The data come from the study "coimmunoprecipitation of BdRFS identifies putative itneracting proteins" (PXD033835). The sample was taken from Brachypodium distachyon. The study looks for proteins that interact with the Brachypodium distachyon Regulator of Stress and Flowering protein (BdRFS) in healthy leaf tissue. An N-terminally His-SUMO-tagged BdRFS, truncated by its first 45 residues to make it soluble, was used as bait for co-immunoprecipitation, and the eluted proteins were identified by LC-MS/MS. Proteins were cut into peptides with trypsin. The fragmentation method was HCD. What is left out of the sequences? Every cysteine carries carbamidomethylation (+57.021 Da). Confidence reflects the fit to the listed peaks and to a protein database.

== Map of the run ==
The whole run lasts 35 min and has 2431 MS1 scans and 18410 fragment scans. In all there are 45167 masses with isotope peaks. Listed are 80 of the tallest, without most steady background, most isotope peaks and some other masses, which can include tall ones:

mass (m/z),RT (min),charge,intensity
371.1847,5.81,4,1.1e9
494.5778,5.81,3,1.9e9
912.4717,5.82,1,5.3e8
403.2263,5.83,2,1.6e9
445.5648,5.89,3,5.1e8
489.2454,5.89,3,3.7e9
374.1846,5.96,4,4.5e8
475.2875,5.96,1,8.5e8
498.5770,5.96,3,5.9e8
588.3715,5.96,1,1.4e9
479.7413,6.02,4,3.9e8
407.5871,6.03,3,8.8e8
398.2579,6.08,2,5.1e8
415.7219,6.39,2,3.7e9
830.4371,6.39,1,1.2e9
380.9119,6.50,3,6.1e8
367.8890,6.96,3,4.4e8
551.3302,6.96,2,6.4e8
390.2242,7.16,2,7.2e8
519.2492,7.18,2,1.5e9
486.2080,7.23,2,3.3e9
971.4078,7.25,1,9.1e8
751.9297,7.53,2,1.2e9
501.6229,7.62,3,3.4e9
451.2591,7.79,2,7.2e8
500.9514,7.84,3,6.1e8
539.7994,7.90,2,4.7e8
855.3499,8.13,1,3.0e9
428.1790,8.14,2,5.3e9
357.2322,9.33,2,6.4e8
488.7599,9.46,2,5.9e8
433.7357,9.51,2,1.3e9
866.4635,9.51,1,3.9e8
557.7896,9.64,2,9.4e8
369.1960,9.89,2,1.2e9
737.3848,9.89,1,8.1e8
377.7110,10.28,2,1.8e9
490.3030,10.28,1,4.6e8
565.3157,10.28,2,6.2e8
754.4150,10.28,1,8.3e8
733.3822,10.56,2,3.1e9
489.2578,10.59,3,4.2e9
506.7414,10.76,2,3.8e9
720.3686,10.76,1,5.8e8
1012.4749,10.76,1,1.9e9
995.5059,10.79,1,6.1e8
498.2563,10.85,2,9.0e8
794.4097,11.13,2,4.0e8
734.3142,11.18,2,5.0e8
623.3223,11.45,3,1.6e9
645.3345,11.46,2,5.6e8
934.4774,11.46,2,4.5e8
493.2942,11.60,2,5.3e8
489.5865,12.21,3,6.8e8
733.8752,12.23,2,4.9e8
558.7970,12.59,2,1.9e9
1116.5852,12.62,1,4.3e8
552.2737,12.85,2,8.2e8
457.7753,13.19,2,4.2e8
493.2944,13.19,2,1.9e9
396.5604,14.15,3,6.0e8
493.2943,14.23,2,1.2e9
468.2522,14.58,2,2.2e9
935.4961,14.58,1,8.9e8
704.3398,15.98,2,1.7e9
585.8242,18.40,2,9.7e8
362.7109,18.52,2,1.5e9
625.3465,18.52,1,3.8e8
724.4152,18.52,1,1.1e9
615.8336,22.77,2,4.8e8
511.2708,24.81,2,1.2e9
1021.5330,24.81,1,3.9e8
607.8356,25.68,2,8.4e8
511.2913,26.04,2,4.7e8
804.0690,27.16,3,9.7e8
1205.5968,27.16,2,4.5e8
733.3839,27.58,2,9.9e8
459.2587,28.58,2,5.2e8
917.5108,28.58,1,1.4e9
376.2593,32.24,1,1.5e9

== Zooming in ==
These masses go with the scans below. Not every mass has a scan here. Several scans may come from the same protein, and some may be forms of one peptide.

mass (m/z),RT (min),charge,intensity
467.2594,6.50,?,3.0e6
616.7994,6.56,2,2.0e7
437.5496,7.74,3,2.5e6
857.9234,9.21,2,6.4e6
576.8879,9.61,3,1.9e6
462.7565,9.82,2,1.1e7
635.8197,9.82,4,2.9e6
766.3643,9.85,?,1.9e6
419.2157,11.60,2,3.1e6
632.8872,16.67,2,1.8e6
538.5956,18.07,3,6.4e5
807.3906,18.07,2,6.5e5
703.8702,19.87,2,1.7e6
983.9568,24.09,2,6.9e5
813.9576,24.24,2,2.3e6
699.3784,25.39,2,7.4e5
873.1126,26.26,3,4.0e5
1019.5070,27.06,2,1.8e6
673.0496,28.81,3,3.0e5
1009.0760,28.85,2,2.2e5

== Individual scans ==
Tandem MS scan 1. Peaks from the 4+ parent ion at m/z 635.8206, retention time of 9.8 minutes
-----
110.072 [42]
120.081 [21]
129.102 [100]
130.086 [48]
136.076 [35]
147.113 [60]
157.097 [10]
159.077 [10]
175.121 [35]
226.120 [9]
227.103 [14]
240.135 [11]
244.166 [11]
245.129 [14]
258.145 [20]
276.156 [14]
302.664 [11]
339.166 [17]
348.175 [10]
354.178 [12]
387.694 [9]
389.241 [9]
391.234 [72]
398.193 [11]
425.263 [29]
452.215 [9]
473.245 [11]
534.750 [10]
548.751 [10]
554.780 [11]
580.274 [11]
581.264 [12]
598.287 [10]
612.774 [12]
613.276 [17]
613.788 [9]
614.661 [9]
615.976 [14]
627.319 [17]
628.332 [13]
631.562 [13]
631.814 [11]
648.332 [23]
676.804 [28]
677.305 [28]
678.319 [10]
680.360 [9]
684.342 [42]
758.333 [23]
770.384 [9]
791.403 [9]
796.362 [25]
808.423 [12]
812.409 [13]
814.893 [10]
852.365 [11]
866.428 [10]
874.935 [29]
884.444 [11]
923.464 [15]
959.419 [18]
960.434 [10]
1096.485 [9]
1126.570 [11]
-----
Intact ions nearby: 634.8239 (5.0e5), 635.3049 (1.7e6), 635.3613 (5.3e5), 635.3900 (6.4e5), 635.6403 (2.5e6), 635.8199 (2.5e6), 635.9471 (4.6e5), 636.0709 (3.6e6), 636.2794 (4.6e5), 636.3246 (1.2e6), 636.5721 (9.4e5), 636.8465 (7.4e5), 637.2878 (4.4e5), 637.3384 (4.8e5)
Marked peaks:
H immonium 110.07
y1 175.12
b4-H2O²⁺ 226.12
b6-H2O²⁺ 339.17
b6²⁺ 348.18
b3-H2O 354.18
b7-H2O²⁺ 387.69
y7-NH3²⁺ 398.19
y3 425.26
b4-NH3 452.22
b5-H2O 580.27
b5-NH3 581.26
b5 598.29
y17³⁺ 615.98
y5 627.32
parent-NH3⁴⁺ 631.56
parent-NH3⁴⁺ M+1 631.81
y18³⁺ 648.33
b6-NH3 678.32
y6 684.34
b14-NH3²⁺ 770.38
y7 812.41
y16-NH3²⁺ 866.43
y16²⁺ 874.94
y17²⁺ 923.46
Candidate: QDKPEPPPEGRLPDATQGSDHLR
Certainty: 0.90
Alternatives: nothing close
Protein: L-ascorbate peroxidase (LOC100838967, I1GQU0)

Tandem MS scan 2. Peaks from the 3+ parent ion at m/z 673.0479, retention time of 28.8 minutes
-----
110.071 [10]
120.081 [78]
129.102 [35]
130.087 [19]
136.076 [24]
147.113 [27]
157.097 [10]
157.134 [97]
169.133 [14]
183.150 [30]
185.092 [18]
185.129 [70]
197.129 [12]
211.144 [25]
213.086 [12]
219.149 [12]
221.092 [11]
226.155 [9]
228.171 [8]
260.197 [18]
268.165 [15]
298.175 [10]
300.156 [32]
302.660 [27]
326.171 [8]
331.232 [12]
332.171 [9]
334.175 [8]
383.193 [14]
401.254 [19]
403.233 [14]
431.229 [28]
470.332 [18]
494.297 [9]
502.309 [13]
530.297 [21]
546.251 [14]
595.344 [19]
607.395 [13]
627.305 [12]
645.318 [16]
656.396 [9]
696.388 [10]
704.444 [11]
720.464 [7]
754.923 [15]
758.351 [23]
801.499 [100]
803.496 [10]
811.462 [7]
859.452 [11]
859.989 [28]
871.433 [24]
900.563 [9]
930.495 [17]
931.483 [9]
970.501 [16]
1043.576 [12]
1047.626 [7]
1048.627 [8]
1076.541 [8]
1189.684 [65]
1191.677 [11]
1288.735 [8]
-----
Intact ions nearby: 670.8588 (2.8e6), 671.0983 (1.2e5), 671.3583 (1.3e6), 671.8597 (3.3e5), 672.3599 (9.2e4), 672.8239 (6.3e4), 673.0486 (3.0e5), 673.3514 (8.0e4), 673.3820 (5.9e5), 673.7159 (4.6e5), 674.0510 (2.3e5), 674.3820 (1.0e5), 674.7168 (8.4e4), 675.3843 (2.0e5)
Marked peaks:
H immonium 110.07
F immonium 120.08
y1-H2O 129.10
y1-NH3 130.09
y1 147.11
a2 157.10
b2 185.09
y2 260.20
b3 298.18
internal PPH 332.17
y7²⁺ 401.25
y4 470.33
y5 607.40
b7 627.31
y6 704.44
b8 758.35
y7 801.50
b9 871.43
y8 900.56
b10 970.50
y9 1047.63
y9 M+1 1048.63
Candidate: SPLSGGQMLVFVPPHPLIK
Certainty: 0.99
Alternatives: nothing close
Protein: uracil phosphoribosyltransferase (LOC100821601, I1HIU1)

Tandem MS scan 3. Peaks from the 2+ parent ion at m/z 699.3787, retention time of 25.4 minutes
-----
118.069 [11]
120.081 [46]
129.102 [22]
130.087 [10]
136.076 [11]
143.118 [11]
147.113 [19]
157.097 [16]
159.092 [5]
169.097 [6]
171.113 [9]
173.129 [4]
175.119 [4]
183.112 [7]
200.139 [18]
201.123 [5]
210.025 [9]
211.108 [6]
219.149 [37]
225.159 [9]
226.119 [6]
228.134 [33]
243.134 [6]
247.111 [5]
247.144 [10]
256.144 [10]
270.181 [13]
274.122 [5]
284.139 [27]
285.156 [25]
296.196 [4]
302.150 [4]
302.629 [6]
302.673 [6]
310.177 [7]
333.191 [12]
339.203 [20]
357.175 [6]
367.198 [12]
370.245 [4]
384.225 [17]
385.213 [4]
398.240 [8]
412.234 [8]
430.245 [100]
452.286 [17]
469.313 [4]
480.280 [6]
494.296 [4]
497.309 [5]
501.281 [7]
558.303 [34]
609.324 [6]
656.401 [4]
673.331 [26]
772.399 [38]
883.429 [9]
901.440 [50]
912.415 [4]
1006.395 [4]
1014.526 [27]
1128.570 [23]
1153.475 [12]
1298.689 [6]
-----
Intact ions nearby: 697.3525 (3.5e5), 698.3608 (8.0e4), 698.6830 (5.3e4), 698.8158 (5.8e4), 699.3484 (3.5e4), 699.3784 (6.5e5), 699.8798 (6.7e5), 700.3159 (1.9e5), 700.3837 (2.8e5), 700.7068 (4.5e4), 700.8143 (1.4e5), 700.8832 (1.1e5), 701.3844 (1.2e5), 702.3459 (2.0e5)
Marked peaks:
a2 129.10
y1-NH3 130.09
internal GL-CO 143.12
y1 147.11
b2 157.10
W immonium 159.09
internal AP 169.10
internal GL 171.11
internal LN-CO 200.14
internal GAP 226.12
internal LN 228.13
internal LE 243.13
internal PW-CO 256.14
b3 270.18
internal PW 284.14
internal GLN 285.16
y2 333.19
internal NLE 357.18
b4-NH3 367.20
b4 384.23
internal GLNL 398.24
y3-H2O 412.23
y3 430.25
a5 469.31
b5-NH3 480.28
b5 497.31
y4 501.28
y5 558.30
b6-NH3 609.32
y6 673.33
y7 772.40
y8-H2O 883.43
y8 901.44
y9 1014.53
y10 1128.57
Candidate: VGLNLEVDGAPWK
Certainty: 0.99
Alternatives: nothing close
Protein: Translation elongation factor P/YeiP central domain-containing protein (BRADI_4g25740v3, A0A2K2CQ92)

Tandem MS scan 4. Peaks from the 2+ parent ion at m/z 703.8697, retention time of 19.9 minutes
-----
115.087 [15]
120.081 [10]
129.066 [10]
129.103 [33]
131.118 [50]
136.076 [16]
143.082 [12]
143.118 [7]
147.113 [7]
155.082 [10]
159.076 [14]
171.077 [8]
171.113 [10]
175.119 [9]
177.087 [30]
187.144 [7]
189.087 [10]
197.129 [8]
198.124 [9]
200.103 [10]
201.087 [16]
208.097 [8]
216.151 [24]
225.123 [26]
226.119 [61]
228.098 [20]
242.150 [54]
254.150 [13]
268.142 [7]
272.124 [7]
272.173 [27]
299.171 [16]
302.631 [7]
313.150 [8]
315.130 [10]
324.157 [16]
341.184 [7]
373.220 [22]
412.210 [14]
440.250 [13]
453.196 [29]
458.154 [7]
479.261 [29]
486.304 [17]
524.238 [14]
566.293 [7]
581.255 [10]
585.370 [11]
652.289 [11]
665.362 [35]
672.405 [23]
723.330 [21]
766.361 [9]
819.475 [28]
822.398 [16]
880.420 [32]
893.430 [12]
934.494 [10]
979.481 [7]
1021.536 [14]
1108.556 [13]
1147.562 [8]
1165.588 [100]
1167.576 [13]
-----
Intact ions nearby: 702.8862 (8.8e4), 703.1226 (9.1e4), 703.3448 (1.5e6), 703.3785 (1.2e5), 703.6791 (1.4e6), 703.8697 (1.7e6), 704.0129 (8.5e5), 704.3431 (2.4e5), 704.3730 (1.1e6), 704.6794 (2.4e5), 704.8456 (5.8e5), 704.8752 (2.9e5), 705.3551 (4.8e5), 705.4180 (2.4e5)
Marked peaks:
F immonium 120.08
y1 175.12
b2-NH3 225.12
b2 242.15
y2 272.17
b3 299.17
y3 373.22
y4 486.30
y5 585.37
y6 672.41
y7 819.48
y8 934.49
y9 1021.54
y10 1108.56
y11-H2O 1147.56
y11 1165.59
Candidate: IQGSSDFSVLTPR
Certainty: 0.99
Alternatives: nothing close
Protein: 2-carboxy-D-arabinitol-1-phosphatase (BRADI_4g39570v3, I1ITE0)

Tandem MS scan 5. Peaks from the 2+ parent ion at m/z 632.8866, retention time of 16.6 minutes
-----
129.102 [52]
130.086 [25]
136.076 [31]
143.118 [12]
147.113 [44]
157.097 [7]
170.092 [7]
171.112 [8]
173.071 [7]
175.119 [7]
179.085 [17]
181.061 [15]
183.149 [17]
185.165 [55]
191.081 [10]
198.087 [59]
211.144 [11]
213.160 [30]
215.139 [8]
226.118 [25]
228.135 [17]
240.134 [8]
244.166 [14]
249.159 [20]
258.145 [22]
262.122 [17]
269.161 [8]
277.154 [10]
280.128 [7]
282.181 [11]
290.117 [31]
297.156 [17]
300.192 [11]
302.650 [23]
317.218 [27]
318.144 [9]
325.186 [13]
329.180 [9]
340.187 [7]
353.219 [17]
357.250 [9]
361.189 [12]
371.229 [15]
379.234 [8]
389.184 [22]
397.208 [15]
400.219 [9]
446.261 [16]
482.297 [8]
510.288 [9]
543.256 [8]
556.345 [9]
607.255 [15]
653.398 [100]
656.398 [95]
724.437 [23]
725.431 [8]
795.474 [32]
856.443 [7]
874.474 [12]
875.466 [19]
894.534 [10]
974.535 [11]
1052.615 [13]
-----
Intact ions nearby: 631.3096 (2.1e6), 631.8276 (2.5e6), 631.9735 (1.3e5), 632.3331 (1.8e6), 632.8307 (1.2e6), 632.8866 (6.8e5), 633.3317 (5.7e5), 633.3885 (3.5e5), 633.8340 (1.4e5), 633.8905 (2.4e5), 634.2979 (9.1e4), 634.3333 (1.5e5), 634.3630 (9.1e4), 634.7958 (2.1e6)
Marked peaks:
y1-H2O 129.10
y1-NH3 130.09
y1 147.11
a2 185.17
b2 213.16
internal AAP 240.13
y2-NH3 258.15
b3-H2O 282.18
b3 300.19
internal SAVA 329.18
b4-H2O 353.22
b4 371.23
internal PPAL 379.23
y5 556.35
y6 653.40
y7 724.44
y8 795.47
y9 894.53
y11 1052.62
Candidate: IVSAVAAPPALQK
Certainty: 0.99
Alternatives: nothing close
Protein: uracil phosphoribosyltransferase (LOC100821601, I1HIU1)

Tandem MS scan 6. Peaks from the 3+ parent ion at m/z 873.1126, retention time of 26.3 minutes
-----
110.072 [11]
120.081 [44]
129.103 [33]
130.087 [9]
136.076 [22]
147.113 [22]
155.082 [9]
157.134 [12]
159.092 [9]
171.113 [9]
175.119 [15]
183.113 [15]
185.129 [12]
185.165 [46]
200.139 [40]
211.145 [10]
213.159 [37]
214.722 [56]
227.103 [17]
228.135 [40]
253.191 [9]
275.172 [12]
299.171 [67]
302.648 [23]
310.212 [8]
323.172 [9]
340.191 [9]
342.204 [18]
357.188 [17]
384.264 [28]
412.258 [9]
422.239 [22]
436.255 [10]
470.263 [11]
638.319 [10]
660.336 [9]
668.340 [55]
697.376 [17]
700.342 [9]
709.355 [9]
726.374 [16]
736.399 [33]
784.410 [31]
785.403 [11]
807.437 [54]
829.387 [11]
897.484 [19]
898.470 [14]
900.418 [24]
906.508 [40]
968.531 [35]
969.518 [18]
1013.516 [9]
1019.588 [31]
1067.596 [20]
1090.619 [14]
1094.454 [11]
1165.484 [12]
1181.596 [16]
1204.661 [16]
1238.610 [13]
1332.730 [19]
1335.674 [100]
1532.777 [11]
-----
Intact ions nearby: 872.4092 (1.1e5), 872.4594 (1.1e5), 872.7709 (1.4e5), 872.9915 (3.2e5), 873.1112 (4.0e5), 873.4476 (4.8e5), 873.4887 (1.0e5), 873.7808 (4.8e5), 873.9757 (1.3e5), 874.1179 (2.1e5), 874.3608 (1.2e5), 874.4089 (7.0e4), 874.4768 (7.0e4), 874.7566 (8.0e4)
Marked peaks:
H immonium 110.07
F immonium 120.08
y1 175.12
a2 200.14
b2 228.14
y7-H2O²⁺ 340.19
y7 697.38
y8 784.41
y9 897.48
y18²⁺ 898.47
y10 968.53
y11 1067.60
Candidate: QVFSTQMGLSDQDIVALSGGHTLGR
Certainty: 0.90
Alternatives: nothing close
Protein: L-ascorbate peroxidase (LOC100838967, I1GQU0)

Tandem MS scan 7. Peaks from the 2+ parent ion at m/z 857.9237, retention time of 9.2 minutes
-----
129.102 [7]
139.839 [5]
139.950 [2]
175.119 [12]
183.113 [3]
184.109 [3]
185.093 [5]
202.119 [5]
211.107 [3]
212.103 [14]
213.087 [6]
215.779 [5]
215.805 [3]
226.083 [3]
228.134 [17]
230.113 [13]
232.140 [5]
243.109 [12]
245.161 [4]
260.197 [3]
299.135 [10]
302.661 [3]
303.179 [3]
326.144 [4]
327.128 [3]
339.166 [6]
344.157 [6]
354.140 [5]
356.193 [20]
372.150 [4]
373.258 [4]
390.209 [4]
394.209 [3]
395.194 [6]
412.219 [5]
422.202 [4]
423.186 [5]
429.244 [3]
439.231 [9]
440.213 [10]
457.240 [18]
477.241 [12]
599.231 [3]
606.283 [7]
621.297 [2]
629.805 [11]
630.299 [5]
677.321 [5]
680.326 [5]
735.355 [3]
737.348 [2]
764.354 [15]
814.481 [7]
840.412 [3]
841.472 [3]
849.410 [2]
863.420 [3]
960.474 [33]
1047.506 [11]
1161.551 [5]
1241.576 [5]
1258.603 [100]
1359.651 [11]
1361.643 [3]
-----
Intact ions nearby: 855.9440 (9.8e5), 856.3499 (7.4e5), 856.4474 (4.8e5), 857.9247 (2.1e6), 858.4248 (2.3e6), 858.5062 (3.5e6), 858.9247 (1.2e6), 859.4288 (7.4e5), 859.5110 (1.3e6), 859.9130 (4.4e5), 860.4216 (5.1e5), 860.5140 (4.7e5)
Marked peaks:
y1 175.12
internal PN-CO 184.11
internal SP 185.09
internal QT-CO 202.12
b2-NH3 211.11
internal PN 212.10
b2 228.13
internal QT 230.11
y2 232.14
internal NQ 243.11
internal PNS 299.14
y3 303.18
internal NQT-H2O 326.14
b3-NH3 339.17
internal NQT 344.16
b3 356.19
y4 390.21
a4 429.24
b4-H2O 439.23
b4-NH3 440.21
b4 457.24
y5 477.24
y6 606.28
y13-NH3²⁺ 621.30
y13²⁺ 629.81
y7 677.32
y14²⁺ 680.33
y15-H2O²⁺ 735.36
y8 764.35
parent-NH3²⁺ 849.41
y9 863.42
y10 960.47
y11 1047.51
y12 1161.55
y13-NH3 1241.58
y13 1258.60
y14 1359.65
Candidate: LNQTPNSPVSAESSAGR
Certainty: 0.99
Alternatives: nothing close
Protein: 2-carboxy-D-arabinitol-1-phosphatase (BRADI_4g39570v3, I1ITE0)

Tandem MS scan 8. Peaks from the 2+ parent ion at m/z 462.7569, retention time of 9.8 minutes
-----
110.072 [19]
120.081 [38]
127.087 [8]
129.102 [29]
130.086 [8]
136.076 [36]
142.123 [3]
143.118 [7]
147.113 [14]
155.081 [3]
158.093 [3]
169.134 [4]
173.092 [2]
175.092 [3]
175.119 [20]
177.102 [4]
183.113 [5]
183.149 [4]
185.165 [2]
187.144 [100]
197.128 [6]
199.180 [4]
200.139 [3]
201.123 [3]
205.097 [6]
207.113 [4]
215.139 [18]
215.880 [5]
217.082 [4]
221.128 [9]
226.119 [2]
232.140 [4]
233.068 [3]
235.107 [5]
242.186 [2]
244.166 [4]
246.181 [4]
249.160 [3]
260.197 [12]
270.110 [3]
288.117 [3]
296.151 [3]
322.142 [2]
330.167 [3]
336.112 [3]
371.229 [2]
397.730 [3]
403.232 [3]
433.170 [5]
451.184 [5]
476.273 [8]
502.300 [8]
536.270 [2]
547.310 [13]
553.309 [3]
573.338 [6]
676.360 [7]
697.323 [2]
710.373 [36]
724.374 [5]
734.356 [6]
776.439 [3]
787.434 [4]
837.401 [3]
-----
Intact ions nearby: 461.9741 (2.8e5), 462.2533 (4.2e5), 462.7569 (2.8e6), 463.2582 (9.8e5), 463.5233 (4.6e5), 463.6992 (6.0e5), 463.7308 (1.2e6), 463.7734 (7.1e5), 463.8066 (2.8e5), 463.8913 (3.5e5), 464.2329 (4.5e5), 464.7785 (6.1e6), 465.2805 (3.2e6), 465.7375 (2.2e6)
Marked peaks:
H immonium 110.07
y1-NH3 158.09
y1 175.12
a2 296.15
y4 502.30
y6 787.43
Candidate: HWVS(+27.99)VLR
Certainty: 0.25
Alternatives: TIYESLAK, probability 0.10; anything else, probability 0.65
More than one peptide fits the precursor and some of the fragments.
Protein: uracil phosphoribosyltransferase (LOC100821601, I1HIU1), if the peptide is right

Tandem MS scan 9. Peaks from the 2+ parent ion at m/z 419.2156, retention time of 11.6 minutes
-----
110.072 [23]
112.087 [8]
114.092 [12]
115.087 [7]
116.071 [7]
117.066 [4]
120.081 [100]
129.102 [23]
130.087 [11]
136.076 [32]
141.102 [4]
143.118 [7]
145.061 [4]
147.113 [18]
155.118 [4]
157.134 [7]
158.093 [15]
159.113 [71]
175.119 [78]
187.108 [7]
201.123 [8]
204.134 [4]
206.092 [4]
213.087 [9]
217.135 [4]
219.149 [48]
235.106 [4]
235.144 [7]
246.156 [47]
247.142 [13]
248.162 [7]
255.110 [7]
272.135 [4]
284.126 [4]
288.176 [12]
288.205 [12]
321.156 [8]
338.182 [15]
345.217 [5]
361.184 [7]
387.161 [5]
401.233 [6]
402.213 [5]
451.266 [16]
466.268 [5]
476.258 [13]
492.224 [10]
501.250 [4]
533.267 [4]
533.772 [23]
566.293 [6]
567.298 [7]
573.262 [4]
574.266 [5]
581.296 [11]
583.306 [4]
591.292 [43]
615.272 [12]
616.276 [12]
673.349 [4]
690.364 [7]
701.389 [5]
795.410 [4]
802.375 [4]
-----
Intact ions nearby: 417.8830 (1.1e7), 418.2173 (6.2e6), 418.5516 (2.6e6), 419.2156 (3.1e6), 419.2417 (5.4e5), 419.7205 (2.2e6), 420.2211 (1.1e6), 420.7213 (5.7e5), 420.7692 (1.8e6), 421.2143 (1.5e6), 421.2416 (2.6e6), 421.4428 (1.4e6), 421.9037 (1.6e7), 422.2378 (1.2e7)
Marked peaks:
R-NH3 immonium 112.09
F immonium 120.08
y1-NH3 158.09
y1 175.12
a2 219.15
y2 246.16
b2 247.14
y3 361.18
y4 492.22
b5-H2O 574.27
y5 591.29
y6 690.36
Candidate: FVVMDAR
Certainty: 0.90
Alternatives: nothing close
Protein: Uncharacterized protein (LOC100845393, I1ICZ4)

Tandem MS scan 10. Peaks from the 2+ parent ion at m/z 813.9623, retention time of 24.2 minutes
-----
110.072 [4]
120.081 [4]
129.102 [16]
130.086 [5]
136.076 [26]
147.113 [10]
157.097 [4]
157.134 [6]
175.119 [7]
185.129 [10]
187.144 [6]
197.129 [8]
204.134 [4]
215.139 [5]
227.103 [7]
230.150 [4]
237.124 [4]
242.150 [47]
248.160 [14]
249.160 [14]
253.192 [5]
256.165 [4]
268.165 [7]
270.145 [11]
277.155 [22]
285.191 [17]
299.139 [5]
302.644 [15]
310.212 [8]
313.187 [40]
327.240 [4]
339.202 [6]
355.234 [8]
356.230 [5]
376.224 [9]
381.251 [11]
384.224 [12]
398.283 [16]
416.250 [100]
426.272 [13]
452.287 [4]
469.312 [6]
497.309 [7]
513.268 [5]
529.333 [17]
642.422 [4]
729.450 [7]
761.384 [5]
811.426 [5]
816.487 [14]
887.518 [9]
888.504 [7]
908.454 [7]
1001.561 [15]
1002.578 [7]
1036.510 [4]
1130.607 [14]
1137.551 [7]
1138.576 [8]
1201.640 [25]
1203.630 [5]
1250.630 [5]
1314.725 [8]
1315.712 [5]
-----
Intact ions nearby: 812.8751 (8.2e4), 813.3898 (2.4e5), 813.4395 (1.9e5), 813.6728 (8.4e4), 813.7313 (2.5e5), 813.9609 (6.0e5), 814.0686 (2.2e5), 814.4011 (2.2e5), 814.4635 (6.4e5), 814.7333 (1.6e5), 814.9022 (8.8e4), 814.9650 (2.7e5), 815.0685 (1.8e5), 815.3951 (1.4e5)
Marked peaks:
y1-H2O 129.10
y1-NH3 130.09
y1 147.11
internal LA-CO 157.13
internal LA 185.13
y2-H2O 230.15
b3 242.15
y2 248.16
internal ALA 256.17
internal PAT 270.15
a4 285.19
b4 313.19
internal GLAL 355.23
y4 416.25
b5 426.27
a6 469.31
b6 497.31
y5 529.33
y6 642.42
y7 729.45
b9 811.43
y8 816.49
y9 887.52
y10 1001.56
y11 1130.61
y12 1201.64
y13 1314.73
Candidate: AGLALAENASSILPATK
Certainty: 0.99
Alternatives: nothing close
Protein: uracil phosphoribosyltransferase (LOC100821601, I1HIU1)

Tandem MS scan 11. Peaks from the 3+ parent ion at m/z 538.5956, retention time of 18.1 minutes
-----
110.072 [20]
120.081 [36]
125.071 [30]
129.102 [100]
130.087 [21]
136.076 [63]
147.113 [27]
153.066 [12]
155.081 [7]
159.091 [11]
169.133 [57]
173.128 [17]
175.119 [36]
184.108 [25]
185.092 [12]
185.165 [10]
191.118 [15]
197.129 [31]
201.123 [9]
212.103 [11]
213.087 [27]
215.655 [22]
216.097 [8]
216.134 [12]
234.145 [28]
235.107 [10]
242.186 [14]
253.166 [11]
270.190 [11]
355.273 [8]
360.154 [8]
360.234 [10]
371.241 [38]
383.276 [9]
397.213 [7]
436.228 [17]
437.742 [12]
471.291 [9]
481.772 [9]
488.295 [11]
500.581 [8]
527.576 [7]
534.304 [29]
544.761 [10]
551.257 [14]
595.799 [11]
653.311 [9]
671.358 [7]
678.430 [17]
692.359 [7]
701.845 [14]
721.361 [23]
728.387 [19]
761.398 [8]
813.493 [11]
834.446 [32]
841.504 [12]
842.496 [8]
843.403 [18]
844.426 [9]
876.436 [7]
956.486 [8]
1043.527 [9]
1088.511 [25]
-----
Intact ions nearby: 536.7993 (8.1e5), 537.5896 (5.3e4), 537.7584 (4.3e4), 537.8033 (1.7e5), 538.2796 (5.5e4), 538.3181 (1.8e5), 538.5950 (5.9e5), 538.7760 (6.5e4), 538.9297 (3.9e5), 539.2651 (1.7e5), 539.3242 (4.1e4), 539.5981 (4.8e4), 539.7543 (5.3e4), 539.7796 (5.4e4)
Marked peaks:
H immonium 110.07
F immonium 120.08
Y immonium 136.08
y1 175.12
a2 184.11
b2 212.10
internal PDF 360.15
y3 371.24
y13³⁺ 500.58
y4 534.30
y10²⁺ 595.80
y11²⁺ 653.31
y5 671.36
y12²⁺ 701.85
y6 728.39
y7 843.40
y8 956.49
y9 1043.53
Candidate: NPPDFSIDGHYPVR
Certainty: 0.99
Alternatives: nothing close
Protein: 2-carboxy-D-arabinitol-1-phosphatase (BRADI_4g39570v3, I1ITE0)

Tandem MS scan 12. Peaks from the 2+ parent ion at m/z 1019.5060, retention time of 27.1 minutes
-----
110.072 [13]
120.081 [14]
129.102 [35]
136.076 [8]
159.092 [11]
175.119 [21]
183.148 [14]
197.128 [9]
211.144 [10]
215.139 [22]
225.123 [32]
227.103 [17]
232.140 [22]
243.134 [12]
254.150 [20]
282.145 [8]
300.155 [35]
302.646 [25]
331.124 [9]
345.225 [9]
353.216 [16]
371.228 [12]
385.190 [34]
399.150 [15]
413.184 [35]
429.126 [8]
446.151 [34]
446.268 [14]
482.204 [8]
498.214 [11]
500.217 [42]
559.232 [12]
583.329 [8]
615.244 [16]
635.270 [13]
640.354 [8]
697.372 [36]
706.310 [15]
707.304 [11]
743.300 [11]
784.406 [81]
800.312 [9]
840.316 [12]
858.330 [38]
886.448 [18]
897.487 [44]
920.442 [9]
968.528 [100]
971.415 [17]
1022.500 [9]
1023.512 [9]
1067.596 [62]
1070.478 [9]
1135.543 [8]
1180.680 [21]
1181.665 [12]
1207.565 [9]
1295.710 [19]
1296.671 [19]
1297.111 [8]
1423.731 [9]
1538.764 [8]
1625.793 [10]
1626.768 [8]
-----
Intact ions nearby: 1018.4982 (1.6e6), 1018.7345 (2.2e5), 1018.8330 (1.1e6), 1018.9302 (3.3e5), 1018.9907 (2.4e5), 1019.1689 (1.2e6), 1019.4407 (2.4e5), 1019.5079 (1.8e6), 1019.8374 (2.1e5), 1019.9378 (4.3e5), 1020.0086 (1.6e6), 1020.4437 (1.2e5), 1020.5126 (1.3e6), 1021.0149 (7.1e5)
Compared with scan 6, this peptide measures about 579.32 Da lighter. The peaks in common include scan 6's y1, y7, y8, y9, y10 and y11.
Marked peaks:
H immonium 110.07
y1 175.12
internal TL-H2O 197.13
internal TL 215.14
y2 232.14
internal SDQ 331.12
y3 345.23
internal VALS 371.23
a4 385.19
b4 413.18
internal SDQD 446.15
y4 446.27
b5-H2O 482.20
b5 500.22
y5 583.33
b6 615.24
y6 640.35
y7 697.37
b7 743.30
y8 784.41
b8-H2O 840.32
b8 858.33
y9 897.49
y10 968.53
b9 971.42
y11 1067.60
b10 1070.48
y12 1180.68
y13 1295.71
Candidate: (-17.03)-QMGLSDQDIVALSGGHTLGR
Certainty: 0.99
Alternatives: nothing close
Protein: L-ascorbate peroxidase (LOC100838967, I1GQU0)
Probable second peptide in the scan: ELGVPIVM(+15.99)HDYLTGGFTANTTLAHYCR/3 at m/z 1018.16, with b2 243.13, b3 300.16, y3 498.21, y4 635.27, y5 706.31, y7 920.44

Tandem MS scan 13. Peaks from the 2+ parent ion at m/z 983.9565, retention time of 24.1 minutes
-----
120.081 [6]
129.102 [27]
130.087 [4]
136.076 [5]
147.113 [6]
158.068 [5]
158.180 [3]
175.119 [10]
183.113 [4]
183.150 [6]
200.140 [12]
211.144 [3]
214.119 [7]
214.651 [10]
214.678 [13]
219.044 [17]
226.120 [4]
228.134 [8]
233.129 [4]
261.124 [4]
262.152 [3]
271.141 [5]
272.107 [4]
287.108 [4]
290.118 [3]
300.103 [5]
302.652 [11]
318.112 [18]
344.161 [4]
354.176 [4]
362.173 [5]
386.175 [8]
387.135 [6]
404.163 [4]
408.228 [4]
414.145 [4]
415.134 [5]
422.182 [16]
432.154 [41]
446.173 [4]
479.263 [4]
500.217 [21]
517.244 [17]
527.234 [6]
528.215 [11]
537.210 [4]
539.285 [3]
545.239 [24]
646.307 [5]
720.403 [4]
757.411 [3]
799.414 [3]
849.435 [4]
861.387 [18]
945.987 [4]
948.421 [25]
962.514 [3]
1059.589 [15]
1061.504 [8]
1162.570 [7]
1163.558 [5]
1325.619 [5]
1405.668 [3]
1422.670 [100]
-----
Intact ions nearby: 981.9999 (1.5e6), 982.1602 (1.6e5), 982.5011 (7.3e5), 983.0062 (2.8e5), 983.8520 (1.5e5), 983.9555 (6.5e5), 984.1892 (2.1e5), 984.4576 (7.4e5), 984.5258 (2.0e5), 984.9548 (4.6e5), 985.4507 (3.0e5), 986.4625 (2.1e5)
Marked peaks: none
Candidate: no confident match

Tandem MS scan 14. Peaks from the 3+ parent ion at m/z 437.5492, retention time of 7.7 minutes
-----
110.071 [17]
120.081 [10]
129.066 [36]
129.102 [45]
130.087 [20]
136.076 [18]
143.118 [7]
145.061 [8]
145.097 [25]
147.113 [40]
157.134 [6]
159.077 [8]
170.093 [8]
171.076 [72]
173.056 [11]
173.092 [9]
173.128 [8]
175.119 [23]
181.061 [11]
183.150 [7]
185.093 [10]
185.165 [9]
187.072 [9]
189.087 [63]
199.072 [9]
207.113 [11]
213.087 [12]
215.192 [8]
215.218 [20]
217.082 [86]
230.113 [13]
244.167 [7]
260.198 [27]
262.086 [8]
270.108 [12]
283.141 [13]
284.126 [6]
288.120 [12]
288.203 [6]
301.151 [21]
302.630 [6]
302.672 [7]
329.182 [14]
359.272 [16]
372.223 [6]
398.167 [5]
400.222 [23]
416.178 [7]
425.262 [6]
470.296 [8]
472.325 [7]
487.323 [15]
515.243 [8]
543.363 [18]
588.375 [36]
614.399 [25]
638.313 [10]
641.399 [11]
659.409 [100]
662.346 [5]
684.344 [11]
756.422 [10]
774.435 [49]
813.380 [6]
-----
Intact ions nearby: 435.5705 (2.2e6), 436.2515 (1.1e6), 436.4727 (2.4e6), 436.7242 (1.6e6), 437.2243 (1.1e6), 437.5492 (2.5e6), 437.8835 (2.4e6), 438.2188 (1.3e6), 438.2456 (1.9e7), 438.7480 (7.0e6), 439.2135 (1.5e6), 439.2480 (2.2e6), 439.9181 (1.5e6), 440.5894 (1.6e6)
Compared with scan 1, this peptide measures about 1229.63 Da lighter. Shared peaks include scan 1's y1, y3 and y6.
Marked peaks:
H immonium 110.07
y1 175.12
a2 183.15
y2 288.20
y3 425.26
y6 684.34
y7 813.38
Candidate: LPDATQ(+0.98)GSDHLR
Certainty: 0.50
Alternatives: anything else, probability 0.50
Protein: L-ascorbate peroxidase (LOC100838967, I1GQU0), if the peptide is right

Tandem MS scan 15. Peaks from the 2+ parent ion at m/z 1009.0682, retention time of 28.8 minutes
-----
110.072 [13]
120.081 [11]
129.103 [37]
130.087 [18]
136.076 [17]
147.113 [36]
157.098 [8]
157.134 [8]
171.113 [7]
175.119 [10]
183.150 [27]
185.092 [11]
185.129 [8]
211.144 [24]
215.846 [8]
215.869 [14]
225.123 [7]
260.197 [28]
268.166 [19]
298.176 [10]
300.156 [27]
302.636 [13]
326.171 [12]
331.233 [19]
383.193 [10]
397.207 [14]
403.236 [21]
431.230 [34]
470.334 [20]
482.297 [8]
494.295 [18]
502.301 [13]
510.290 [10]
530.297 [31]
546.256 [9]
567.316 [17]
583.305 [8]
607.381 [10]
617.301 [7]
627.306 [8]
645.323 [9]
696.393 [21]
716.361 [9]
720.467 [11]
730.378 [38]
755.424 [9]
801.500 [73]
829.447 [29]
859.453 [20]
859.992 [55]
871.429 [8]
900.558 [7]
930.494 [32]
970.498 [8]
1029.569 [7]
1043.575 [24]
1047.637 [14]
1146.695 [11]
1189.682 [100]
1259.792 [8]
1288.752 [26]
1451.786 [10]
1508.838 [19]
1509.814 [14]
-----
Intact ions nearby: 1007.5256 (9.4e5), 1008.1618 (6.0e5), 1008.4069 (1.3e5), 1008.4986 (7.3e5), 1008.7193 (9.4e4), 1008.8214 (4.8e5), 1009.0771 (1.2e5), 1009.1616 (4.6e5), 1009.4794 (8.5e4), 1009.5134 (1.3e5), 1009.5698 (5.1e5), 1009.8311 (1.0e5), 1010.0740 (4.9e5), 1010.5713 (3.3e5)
Same neutral mass as scan 2, in a different charge state and at about the same time. The peaks in common include scan 2's b10, y1, y2, y4, y5, y7, y8 and y9.
Marked peaks:
H immonium 110.07
F immonium 120.08
y1-H2O 129.10
y1-NH3 130.09
y1 147.11
a2 157.10
b2 185.09
y2 260.20
b3 298.18
y4 470.33
y5 607.38
b7 627.31
y7 801.50
b9 871.43
y8 900.56
b10 970.50
y9 1047.64
y10 1146.70
y11 1259.79
Candidate: SPLSGGQMLVFVPPHPLIK
Certainty: 0.99
Alternatives: nothing close
Protein: uracil phosphoribosyltransferase (LOC100821601, I1HIU1)

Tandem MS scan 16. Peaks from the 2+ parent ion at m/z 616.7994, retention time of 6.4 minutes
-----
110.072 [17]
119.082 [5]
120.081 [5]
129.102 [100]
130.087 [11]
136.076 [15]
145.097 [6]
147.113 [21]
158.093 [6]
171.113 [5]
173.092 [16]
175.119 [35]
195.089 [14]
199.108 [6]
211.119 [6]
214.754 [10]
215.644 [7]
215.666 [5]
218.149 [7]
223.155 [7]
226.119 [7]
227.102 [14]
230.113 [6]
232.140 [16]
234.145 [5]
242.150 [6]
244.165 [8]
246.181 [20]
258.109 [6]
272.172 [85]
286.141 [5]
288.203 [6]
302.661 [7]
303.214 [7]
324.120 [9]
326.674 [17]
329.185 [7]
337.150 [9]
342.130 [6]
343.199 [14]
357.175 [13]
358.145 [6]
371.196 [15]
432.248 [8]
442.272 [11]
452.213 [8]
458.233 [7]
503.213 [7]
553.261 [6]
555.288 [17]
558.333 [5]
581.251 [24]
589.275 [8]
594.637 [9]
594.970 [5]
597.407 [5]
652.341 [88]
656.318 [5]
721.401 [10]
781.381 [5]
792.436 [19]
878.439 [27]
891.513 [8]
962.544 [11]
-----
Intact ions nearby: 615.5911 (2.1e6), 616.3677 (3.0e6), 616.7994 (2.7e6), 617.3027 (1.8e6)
Marked peaks:
y1-NH3 158.09
y1 175.12
y2 232.14
y6²⁺ 326.67
b3-H2O 337.15
b4 452.21
y4 458.23
a5 553.26
y5 555.29
b5 581.25
y6 652.34
y7 781.38
y8 878.44
Candidate: (-17.03)-QDKPEPPPEGR
Certainty: 0.99
Alternatives: nothing close
Protein: L-ascorbate peroxidase (LOC100838967, I1GQU0)

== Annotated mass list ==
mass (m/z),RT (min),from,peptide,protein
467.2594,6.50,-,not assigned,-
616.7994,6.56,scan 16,(-17.03)-QDKPEPPPEGR,L-ascorbate peroxidase (I1GQU0)
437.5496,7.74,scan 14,LPDATQ(+0.98)GSDHLR (uncertain),"L-ascorbate peroxidase (I1GQU0), if the peptide is right"
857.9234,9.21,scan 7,LNQTPNSPVSAESSAGR,2-carboxy-D-arabinitol-1-phosphatase (I1ITE0)
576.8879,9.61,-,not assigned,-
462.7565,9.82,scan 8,HWVS(+27.99)VLR (only a guess),"uracil phosphoribosyltransferase (I1HIU1), if the peptide is right"
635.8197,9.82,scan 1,QDKPEPPPEGRLPDATQGSDHLR,L-ascorbate peroxidase (I1GQU0)
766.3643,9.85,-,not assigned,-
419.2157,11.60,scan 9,FVVMDAR,Uncharacterized protein (I1ICZ4)
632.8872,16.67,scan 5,IVSAVAAPPALQK,uracil phosphoribosyltransferase (I1HIU1)
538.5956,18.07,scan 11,NPPDFSIDGHYPVR,2-carboxy-D-arabinitol-1-phosphatase (I1ITE0)
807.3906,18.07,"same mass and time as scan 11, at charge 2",NPPDFSIDGHYPVR,2-carboxy-D-arabinitol-1-phosphatase (I1ITE0)
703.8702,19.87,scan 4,IQGSSDFSVLTPR,2-carboxy-D-arabinitol-1-phosphatase (I1ITE0)
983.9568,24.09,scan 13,not assigned,-
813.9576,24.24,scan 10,AGLALAENASSILPATK,uracil phosphoribosyltransferase (I1HIU1)
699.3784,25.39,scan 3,VGLNLEVDGAPWK,Translation elongation factor P/YeiP central domain-containing protein (A0A2K2CQ92)
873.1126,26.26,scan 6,QVFSTQMGLSDQDIVALSGGHTLGR,L-ascorbate peroxidase (I1GQU0)
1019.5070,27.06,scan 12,(-17.03)-QMGLSDQDIVALSGGHTLGR,L-ascorbate peroxidase (I1GQU0)
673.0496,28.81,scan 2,SPLSGGQMLVFVPPHPLIK,uracil phosphoribosyltransferase (I1HIU1)
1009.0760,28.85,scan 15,SPLSGGQMLVFVPPHPLIK,uracil phosphoribosyltransferase (I1HIU1)

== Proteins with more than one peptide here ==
- Scans 1, 6, 12 and 16: 4 peptides of L-ascorbate peroxidase (LOC100838967, I1GQU0). These scans cover residues 121-168 of its 256 residues. Scan 14 may belong here too.
- Scans 2, 5, 10 and 15: 3 peptides of uracil phosphoribosyltransferase (LOC100821601, I1HIU1). These scans cover residues 75-93, 162-178 and 242-254 of its 293 residues. Scan 8 may belong here too.
- Scans 4, 7 and 11: 3 peptides of 2-carboxy-D-arabinitol-1-phosphatase (BRADI_4g39570v3, I1ITE0). These scans cover residues 67-79, 159-172 and 248-264 of its 487 residues.